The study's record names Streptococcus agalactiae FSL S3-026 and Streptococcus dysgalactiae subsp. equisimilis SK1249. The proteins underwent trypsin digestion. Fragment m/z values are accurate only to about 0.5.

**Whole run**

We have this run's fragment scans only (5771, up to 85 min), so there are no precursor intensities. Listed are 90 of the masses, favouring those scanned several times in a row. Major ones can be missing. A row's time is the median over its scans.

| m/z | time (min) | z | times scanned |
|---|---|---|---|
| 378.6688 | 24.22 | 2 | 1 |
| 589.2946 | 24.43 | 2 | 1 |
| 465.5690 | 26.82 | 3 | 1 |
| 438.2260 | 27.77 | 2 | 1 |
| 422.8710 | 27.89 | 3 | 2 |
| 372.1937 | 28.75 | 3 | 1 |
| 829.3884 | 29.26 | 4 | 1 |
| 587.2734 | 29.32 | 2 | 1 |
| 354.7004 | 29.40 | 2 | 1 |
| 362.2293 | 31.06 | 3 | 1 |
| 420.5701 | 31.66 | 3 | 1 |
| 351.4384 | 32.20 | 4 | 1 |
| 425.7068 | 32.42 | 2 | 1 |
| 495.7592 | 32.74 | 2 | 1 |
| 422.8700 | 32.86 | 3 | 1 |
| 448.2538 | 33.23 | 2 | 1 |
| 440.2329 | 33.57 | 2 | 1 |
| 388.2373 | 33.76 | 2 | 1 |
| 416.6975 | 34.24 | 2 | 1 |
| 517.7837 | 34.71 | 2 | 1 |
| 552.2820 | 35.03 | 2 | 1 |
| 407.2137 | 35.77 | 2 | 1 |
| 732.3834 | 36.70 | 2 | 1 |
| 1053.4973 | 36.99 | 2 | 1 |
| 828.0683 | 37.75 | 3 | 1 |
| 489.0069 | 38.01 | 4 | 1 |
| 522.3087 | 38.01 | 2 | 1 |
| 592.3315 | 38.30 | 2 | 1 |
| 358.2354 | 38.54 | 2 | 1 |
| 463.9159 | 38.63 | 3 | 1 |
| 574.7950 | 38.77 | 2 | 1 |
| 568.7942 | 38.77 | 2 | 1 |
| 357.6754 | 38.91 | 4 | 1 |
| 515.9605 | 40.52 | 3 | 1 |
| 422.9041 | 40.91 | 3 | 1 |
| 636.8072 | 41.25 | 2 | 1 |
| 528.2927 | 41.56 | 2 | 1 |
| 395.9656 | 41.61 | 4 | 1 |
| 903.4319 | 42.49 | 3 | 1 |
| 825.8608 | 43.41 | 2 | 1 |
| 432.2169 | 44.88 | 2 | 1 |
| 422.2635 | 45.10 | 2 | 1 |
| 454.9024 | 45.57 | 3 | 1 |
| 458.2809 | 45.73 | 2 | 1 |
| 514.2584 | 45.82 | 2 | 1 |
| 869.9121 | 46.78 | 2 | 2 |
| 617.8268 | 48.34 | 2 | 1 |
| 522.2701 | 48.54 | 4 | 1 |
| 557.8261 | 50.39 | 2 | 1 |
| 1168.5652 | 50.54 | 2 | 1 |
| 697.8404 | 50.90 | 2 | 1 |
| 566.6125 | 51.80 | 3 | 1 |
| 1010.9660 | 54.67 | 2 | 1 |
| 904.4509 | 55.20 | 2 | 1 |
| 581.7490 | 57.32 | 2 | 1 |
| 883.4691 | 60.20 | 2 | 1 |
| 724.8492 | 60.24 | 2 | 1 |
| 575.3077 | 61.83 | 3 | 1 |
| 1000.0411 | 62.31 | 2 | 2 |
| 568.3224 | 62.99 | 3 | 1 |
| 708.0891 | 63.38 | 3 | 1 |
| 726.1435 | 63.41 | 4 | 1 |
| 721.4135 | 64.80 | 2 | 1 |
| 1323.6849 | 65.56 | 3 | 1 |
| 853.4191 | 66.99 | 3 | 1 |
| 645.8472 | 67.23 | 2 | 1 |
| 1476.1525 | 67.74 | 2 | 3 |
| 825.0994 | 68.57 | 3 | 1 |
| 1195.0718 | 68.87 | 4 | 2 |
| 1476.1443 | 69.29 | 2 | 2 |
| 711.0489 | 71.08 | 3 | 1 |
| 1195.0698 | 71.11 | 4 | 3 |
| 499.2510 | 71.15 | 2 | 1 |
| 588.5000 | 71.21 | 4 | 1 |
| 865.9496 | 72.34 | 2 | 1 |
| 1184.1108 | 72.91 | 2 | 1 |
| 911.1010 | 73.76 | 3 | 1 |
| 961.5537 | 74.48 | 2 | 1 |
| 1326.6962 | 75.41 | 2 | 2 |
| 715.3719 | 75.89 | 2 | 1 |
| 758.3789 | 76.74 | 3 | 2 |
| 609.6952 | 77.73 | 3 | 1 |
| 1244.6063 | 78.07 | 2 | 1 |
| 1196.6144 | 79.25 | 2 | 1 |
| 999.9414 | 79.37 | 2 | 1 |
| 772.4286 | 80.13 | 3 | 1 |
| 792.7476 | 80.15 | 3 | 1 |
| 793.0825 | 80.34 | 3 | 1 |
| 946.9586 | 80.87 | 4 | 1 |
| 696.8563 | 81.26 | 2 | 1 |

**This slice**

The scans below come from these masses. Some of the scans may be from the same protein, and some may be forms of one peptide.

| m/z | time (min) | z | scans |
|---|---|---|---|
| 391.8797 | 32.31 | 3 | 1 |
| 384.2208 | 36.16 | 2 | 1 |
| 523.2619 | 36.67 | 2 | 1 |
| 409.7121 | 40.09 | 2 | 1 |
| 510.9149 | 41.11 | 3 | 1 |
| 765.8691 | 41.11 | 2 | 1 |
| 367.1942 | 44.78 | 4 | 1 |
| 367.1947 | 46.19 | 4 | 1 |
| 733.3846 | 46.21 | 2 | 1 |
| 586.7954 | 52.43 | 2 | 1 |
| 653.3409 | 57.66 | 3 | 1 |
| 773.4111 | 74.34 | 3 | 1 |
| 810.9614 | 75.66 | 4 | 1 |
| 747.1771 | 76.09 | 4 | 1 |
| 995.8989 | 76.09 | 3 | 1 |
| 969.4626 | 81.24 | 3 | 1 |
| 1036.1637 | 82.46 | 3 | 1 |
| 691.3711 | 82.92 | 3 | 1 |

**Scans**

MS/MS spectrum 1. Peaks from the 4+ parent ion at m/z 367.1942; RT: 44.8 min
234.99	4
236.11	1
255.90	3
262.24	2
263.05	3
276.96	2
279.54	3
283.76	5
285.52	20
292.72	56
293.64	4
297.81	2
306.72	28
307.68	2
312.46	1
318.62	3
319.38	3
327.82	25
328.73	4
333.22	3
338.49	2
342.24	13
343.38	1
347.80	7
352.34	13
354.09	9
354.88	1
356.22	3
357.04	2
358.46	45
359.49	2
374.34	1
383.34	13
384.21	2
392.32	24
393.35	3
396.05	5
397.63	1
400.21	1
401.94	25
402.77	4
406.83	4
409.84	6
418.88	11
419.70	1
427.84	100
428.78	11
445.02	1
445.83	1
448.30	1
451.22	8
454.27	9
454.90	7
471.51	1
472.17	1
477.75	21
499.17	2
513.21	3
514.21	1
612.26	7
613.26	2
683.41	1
Match: DFHIVAETGIHAR - firm, 99%
Ions assigned:
383.34  y3
327.82  y6++
392.32  y7++
427.84  y8++
285.52  y8+++
477.75  y9++
451.22  y12+++
263.05  b2
513.21  b4
612.26  b5
306.72  b5++
342.24  b6++
406.83  b7++
418.88  y8-H2O++
384.21  y3 isotope
514.21  b4 isotope
613.26  b5 isotope

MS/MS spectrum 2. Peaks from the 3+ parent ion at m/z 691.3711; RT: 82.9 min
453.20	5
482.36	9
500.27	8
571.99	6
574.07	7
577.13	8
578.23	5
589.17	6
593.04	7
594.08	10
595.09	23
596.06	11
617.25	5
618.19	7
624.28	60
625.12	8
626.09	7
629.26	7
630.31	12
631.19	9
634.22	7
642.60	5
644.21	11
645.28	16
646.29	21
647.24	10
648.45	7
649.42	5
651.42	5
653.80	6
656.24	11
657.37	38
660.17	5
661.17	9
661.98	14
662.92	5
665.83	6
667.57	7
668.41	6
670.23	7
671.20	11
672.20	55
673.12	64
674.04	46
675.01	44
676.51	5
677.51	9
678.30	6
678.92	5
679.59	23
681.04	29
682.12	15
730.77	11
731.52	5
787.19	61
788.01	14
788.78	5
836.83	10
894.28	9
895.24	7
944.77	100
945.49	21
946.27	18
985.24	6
Match: unidentified

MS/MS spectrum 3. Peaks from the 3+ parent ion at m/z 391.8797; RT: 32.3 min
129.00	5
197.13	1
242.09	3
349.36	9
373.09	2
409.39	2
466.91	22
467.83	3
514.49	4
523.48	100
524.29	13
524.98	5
Match: GALDTAGVADRK - good, 90%
Ions assigned:
409.39  y8++
466.91  y9++
523.48  y10++
349.36  y10+++
373.09  y11+++
242.09  b3

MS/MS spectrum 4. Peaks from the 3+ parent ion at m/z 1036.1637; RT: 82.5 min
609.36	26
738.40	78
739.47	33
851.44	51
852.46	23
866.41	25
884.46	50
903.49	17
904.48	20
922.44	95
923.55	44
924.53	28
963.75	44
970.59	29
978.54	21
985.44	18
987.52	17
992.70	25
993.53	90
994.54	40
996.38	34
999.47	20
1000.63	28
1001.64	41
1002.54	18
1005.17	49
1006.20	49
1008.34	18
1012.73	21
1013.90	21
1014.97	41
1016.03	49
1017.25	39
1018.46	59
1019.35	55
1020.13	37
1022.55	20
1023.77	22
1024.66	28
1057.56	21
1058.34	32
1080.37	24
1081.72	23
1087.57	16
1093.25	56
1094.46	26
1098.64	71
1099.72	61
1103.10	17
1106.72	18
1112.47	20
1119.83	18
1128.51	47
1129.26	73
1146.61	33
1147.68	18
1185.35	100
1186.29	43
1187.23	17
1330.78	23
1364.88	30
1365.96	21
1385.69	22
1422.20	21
Match: SLGVGQGADVTISAEGADADDAIAAIEETMTK - good, 90%
Ions assigned:
609.36  y5
738.40  y6
851.44  y7
922.44  y8
993.53  y9
1106.72  y10
1005.17  y20++
884.46  b10
985.44  b11
1098.64  b12
1385.69  b15
1057.56  b23++
1093.25  b24++
1128.51  b25++
1185.35  b26++
1364.88  b29++
904.48  y8-H2O
1103.10  y22-H2O++
866.41  b10-H2O
739.47  y6 isotope
852.46  y7 isotope
923.55  y8 isotope
994.54  y9 isotope
1099.72  b12 isotope

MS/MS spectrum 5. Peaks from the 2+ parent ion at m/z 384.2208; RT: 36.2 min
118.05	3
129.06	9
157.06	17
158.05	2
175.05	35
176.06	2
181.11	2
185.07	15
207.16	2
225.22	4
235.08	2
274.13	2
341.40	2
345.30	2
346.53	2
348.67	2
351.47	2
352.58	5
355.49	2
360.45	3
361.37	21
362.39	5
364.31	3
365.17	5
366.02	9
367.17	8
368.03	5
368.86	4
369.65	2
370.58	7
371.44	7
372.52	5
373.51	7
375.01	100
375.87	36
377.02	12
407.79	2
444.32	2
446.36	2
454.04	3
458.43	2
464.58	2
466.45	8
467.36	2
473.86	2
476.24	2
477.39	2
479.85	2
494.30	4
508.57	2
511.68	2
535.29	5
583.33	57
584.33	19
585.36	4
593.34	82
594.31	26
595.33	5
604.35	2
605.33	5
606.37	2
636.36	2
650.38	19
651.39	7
Match: none found

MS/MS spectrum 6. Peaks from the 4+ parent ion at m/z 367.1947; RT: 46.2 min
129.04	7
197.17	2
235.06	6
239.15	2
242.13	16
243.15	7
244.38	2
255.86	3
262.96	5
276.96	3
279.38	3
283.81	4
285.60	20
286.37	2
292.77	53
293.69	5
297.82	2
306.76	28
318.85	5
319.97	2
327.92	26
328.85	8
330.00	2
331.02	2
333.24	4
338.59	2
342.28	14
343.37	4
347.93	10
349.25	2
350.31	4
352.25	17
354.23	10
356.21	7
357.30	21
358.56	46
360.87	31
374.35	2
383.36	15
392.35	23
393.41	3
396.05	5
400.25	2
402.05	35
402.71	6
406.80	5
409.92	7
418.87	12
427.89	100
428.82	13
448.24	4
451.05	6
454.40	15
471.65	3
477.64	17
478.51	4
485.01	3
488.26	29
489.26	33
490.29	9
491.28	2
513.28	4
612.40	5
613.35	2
Same precursor as scan 1. The peaks in common include that scan's b5, b5++, b6++, y6++, y7++, y8++, y8+++ and y9++.
Match: DFHIVAETGIHAR - firm, 99%
Ions assigned:
327.92  y6++
392.35  y7++
427.89  y8++
285.60  y8+++
477.64  y9++
402.05  y11+++
262.96  b2
400.25  b3
513.28  b4
612.40  b5
306.76  b5++
342.28  b6++
418.87  y8-H2O++
235.06  a2
383.36  y3 or y7-H2O++
613.35  b5 isotope

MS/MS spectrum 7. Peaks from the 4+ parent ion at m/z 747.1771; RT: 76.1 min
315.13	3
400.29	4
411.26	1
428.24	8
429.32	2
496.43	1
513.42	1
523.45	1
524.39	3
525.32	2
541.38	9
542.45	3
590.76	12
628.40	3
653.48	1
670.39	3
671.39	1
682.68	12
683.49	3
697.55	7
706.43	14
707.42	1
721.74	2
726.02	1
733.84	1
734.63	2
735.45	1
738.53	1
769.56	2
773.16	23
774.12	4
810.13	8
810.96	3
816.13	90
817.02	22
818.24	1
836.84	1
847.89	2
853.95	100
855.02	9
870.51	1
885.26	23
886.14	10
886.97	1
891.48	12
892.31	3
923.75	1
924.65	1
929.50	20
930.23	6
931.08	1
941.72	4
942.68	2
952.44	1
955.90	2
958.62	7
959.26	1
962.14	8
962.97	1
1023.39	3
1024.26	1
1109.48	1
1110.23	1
Match: LSNLIEVTAYIPGIGHNLQEHSVVLIR - good, 90%
Ions assigned:
885.26  y16++
590.76  y16+++
1023.39  y18++
682.68  y18+++
706.43  y19+++
773.16  y21+++
816.13  y22+++
853.95  y23+++
891.48  y24+++
929.50  y25+++
315.13  b3
428.24  b4
541.38  b5
670.39  b6
769.56  b7
524.39  b5-NH3
400.29  a4
429.32  b4 isotope
525.32  b5-NH3 isotope
542.45  b5 isotope
671.39  b6 isotope

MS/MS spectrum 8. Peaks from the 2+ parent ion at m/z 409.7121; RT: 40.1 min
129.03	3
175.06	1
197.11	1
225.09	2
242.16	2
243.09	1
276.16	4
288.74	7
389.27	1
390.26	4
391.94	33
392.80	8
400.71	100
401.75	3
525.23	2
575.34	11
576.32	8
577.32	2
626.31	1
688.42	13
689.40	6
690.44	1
Match: WGGEITR - fair, 80%
Ions assigned:
276.16  y2
389.27  y3
575.34  y5
525.23  b5-H2O
626.31  b6-H2O
400.71  p-H2O++

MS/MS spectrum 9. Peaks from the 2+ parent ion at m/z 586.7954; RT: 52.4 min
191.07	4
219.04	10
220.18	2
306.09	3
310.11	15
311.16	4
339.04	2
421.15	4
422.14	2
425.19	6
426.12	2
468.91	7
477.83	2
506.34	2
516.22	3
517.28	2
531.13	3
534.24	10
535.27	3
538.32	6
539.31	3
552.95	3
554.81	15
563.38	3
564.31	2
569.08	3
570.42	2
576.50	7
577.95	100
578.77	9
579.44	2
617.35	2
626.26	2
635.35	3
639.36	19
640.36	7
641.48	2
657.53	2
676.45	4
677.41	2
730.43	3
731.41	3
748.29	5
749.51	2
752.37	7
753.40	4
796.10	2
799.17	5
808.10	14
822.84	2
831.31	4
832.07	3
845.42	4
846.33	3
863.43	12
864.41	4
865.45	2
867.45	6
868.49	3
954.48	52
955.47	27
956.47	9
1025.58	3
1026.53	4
Match: FASDITLDYK - firm, 99%
Ions assigned:
310.11  y2
425.19  y3
538.32  y4
639.36  y5
752.37  y6
867.45  y7
954.48  y8
477.83  y8++
1025.58  y9
219.04  b2
306.09  b3
421.15  b4
534.24  b5
635.35  b6
748.29  b7
863.43  b8
1026.53  b9
516.22  b5-H2O
730.43  b7-H2O
845.42  b8-H2O
191.07  a2
577.95  p-H2O++
426.12  y3 isotope
535.27  b5 isotope
539.31  y4 isotope
640.36  y5 isotope
753.40  y6 isotope
864.41  b8 isotope
868.49  y7 isotope
955.47  y8 isotope

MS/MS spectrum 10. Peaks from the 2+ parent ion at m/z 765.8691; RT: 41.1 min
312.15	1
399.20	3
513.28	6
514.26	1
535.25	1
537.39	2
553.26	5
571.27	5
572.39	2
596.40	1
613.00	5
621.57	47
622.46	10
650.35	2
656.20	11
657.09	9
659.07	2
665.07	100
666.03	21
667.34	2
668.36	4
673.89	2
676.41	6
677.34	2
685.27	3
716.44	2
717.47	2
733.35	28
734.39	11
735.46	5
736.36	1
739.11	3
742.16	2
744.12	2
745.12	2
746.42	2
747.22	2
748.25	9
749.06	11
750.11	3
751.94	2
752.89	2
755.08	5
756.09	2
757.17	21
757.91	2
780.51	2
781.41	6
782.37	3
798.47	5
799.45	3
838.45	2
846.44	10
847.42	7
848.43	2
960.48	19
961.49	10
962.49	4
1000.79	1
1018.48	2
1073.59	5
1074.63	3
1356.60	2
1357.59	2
Match: SDSPALNIGYNSHR - firm, 99%
Ions assigned:
312.15  y2
399.20  y3
513.28  y4
676.41  y5
733.35  y6
846.44  y7
960.48  y8
1073.59  y9
537.39  y9++
621.57  y11++
665.07  y12++
571.27  b6
685.27  b7
798.47  b8
1018.48  b10
1356.60  b13
553.26  b6-H2O
667.34  b7-H2O
668.36  b7-NH3
781.41  b8-NH3
757.17  p-H2O++
514.26  y4 isotope
572.39  b6 isotope
677.34  y5 isotope
734.39  y6 isotope
782.37  b8-NH3 isotope
799.45  b8 isotope
847.42  y7 isotope
961.49  y8 isotope
1074.63  y9 isotope
1357.59  b13 isotope

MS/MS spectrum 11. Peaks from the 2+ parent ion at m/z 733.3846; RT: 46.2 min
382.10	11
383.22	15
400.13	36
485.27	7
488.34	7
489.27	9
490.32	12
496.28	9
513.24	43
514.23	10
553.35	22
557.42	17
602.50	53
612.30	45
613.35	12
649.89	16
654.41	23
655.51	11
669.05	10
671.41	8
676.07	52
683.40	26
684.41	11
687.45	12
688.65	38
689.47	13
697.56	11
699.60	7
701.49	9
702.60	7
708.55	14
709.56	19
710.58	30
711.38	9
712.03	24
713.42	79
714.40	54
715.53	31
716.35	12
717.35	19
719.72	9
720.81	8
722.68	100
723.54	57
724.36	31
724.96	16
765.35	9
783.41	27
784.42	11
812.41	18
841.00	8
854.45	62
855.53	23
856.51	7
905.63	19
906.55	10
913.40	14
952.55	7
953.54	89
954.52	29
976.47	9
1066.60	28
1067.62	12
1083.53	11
The same neutral mass as scan 6, in a different charge state and at about the same time. Recurring here: scan 6's b3, b4 and b5.
Match: DFHIVAETGIHAR - firm, 99%
Ions assigned:
383.22  y3
496.28  y4
553.35  y5
654.41  y6
783.41  y7
854.45  y8
953.54  y9
1066.60  y10
602.50  y11++
676.07  y12++
400.13  b3
513.24  b4
612.30  b5
683.40  b6
812.41  b7
913.40  b8
1083.53  b10
382.10  b3-H2O
952.55  b9-H2O
485.27  a4
514.23  b4 isotope
613.35  b5 isotope
655.51  y6 isotope
684.41  b6 isotope
784.42  y7 isotope
855.53  y8 isotope
954.52  y9 isotope
1067.62  y10 isotope

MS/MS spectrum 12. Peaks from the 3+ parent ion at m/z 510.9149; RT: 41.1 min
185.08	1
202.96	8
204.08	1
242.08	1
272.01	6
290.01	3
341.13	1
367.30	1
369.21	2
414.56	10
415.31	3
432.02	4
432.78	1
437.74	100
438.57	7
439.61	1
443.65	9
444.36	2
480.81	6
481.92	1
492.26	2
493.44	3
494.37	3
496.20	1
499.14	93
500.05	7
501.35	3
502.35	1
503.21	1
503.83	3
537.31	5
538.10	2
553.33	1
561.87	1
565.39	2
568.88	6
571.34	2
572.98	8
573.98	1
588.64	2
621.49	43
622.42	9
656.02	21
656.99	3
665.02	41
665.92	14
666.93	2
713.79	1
Same neutral mass as scan 10, in a different charge state and at about the same time. Recurring here: scan 10's b6, y9++, y11++ and y12++.
Match: SDSPALNIGYNSHR - good, 90%
Ions assigned:
480.81  y8++
537.31  y9++
572.98  y10++
621.49  y11++
665.02  y12++
443.65  y12+++
202.96  b2
290.01  b3
571.34  b6
656.02  y12-H2O++
272.01  b3-H2O
369.21  b4-H2O
414.56  y11+++ or y7-H2O++

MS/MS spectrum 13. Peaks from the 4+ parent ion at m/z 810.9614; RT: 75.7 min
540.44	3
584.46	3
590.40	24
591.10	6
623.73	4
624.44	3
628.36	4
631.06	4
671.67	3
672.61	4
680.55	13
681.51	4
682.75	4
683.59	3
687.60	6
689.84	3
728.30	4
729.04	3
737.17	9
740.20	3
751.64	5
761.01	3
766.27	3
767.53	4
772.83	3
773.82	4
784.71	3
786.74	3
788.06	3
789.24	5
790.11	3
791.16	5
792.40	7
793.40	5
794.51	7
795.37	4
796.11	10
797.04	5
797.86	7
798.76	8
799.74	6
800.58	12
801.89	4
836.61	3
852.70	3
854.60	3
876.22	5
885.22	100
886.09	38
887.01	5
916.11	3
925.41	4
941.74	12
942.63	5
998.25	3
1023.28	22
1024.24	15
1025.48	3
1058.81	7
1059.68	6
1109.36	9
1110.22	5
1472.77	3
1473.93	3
Compared with scan 7, this peptide measures about 255.14 Da heavier. Shared peaks include that scan's y16++ and y18++. Shifted by that mass: that scan's b6 to 925.41 (b8 here).
Match: VRLSNLIEVTAYIPGIGHNLQEHSVVLIR - good, 90%
Ions assigned:
836.61  y15++
885.22  y16++
941.74  y17++
1023.28  y18++
1058.81  y19++
1109.36  y20++
925.41  b8
680.55  b12++
1472.77  b13
737.17  b13++
1473.93  b13 isotope

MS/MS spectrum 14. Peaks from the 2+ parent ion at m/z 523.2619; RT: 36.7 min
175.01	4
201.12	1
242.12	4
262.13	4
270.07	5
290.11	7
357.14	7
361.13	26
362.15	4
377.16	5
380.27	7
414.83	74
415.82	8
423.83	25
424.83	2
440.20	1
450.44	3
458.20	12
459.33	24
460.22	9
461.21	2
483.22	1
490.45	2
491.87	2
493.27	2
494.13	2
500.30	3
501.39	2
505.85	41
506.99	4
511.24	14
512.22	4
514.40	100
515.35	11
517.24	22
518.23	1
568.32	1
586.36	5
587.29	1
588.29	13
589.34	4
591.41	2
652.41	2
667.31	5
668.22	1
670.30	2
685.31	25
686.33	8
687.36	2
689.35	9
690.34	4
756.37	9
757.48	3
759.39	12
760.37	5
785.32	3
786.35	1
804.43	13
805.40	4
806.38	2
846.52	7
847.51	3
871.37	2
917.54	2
Match: GALDTAGVADR - good, 90%
Ions assigned:
175.01  y1
290.11  y2
361.13  y3
460.22  y4
517.24  y5
588.29  y6
689.35  y7
804.43  y8
459.33  y9++
242.12  b3
357.14  b4
458.20  b5
586.36  b7
685.31  b8
756.37  b9
871.37  b10
500.30  y5-NH3
440.20  b5-H2O
511.24  b6-H2O
667.31  b8-H2O
514.40  p-H2O++
362.15  y3 isotope
461.21  y4 isotope
512.22  b6-H2O isotope
518.23  y5 isotope
587.29  b7 isotope
589.34  y6 isotope
668.22  b8-H2O isotope
686.33  b8 isotope
690.34  y7 isotope
757.48  b9 isotope
805.40  y8 isotope

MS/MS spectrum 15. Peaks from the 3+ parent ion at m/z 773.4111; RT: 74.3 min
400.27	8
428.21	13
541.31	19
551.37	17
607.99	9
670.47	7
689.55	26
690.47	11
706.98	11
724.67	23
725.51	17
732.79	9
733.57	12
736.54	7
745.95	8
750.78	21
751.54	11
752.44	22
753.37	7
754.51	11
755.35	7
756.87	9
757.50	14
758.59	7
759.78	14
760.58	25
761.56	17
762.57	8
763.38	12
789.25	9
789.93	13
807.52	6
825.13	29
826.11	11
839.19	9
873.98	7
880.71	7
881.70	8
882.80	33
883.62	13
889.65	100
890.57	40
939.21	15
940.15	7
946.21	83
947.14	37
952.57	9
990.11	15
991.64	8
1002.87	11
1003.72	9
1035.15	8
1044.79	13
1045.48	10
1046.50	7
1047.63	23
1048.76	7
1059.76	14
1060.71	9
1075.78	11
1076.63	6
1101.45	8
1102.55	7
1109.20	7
Against scan 7, this peptide measures about 667.47 Da lighter. Shared peaks include that scan's b4, b5 and b6. Shifted by that mass, divided by the ion's charge: that scan's y16++ to 551.37 (y10++ here), y18++ to 689.55 (y12++ here), y25+++ to 706.98 (y19+++ here).
Match: LSNLIEVTAYIPGIGHNLQEH - firm, 99%
Ions assigned:
1101.45  y10
551.37  y10++
607.99  y11++
689.55  y12++
825.13  y15++
889.65  y16++
946.21  y17++
1002.87  y18++
1059.76  y19++
706.98  y19+++
428.21  b4
541.31  b5
670.47  b6
752.44  b7-NH3
753.37  b7-NH3 isotope
1102.55  y10 isotope

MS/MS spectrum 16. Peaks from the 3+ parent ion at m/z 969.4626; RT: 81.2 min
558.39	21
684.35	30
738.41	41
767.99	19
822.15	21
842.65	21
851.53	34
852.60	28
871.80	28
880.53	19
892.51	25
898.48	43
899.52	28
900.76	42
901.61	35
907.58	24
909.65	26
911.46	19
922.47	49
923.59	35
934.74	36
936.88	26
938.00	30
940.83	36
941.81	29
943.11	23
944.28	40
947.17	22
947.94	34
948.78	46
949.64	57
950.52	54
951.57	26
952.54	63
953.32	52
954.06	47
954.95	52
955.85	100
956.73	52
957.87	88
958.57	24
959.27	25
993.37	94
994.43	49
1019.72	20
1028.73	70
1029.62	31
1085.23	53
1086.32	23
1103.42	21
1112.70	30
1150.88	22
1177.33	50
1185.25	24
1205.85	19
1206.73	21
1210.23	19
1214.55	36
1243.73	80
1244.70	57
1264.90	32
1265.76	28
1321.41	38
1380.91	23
Relative to scan 4, the neutral mass is about 200.10 Da lighter. Recurring here: that scan's y6, y7 and y8. Moved by the same mass, divided by the ion's charge: that scan's b10 to 684.35 (b8 here), b12 to 898.48 (b10 here), b23++ to 957.87 (b21++ here), b25++ to 1028.73 (b23++ here), b26++ to 1085.23 (b24++ here).
Match: GVGQGADVTISAEGADADDAIAAIEETMTK - good, 90%
Ions assigned:
738.41  y6
851.53  y7
922.47  y8
684.35  b8
898.48  b10
900.76  b20++
957.87  b21++
1028.73  b23++
1085.23  b24++
1264.90  b27++
1380.91  b29++
1210.23  y24-H2O++
880.53  b10-H2O
1019.72  b23-H2O++
993.37  y9 or b22++
899.52  b10 isotope
923.59  y8 isotope

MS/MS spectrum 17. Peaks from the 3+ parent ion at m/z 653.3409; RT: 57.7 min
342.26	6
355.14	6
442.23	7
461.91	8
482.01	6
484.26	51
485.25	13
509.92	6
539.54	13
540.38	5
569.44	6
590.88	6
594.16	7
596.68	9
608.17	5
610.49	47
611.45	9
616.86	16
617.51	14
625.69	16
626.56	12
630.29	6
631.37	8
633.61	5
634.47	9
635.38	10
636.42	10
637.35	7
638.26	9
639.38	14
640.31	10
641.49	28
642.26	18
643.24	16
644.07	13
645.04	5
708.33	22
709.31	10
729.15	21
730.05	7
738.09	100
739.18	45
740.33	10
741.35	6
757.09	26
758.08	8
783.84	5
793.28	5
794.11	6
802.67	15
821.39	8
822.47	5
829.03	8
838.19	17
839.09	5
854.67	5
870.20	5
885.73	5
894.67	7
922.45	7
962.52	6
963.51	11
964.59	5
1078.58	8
Match: unassigned

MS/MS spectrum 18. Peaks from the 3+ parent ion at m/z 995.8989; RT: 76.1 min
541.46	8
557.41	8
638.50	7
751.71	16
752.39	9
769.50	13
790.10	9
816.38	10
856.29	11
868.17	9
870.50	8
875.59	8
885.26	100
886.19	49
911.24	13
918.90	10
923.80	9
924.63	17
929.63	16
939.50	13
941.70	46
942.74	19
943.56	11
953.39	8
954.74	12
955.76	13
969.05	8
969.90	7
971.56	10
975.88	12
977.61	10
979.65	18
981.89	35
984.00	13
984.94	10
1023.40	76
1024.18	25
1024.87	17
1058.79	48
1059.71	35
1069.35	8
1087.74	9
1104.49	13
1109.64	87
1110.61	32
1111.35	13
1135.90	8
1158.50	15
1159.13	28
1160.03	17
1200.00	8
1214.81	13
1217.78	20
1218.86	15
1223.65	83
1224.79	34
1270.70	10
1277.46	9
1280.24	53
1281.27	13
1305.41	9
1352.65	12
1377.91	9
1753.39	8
Same neutral mass as scan 7, in a different charge state and at about the same time. Recurring here: scan 7's b5, b7, y16++ and y18++.
Match: LSNLIEVTAYIPGIGHNLQEHSVVLIR - good, 90%
Ions assigned:
751.71  y13++
885.26  y16++
941.70  y17++
1023.40  y18++
1058.79  y19++
1159.13  y21++
1223.65  y22++
541.46  b5
769.50  b7
870.50  b8
1104.49  b10
1217.78  b11
953.39  b18++
752.39  b7-NH3
1218.86  b11 isotope

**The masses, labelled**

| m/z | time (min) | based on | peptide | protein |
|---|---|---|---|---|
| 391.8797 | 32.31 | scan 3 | GALDTAGVADRK | rpsL |
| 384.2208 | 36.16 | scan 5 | not assigned | - |
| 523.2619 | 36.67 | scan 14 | GALDTAGVADR | rpsL |
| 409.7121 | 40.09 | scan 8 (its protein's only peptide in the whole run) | WGGEITR (uncertain) | Phage tail spike protein (A0AAW6XU09), if the peptide is right (rests on one peptide) |
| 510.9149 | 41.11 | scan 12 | SDSPALNIGYNSHR | rpsL |
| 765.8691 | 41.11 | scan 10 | SDSPALNIGYNSHR | rpsL |
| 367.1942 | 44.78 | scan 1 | DFHIVAETGIHAR | ptsH |
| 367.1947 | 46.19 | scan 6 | DFHIVAETGIHAR | ptsH |
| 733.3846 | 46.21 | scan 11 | DFHIVAETGIHAR | ptsH |
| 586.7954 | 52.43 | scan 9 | FASDITLDYK | ptsH |
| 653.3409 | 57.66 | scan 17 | not assigned | - |
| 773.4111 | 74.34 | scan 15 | LSNLIEVTAYIPGIGHNLQEH | rpsL |
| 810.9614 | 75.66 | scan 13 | VRLSNLIEVTAYIPGIGHNLQEHSVVLIR | rpsL |
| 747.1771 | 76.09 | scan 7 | LSNLIEVTAYIPGIGHNLQEHSVVLIR | rpsL |
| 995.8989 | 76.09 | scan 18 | LSNLIEVTAYIPGIGHNLQEHSVVLIR | rpsL |
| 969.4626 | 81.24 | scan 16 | GVGQGADVTISAEGADADDAIAAIEETMTK | ptsH |
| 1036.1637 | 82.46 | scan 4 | SLGVGQGADVTISAEGADADDAIAAIEETMTK | ptsH |
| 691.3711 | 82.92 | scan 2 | not assigned | - |

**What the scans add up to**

- Scans 1, 4, 6, 9, 11 and 16: 4 peptides of Phosphocarrier protein HPr (ptsH, R4Z8Y7). These scans cover residues 5-17, 29-38 and 52-83 of its 87 residues.
- Scans 3, 7, 10, 12, 13, 14, 15 and 18: 6 peptides of Small ribosomal subunit protein uS12 (rpsL, Q8E3E5). These scans cover residues 19-32, 68-96 and 113-124 of its 137 residues.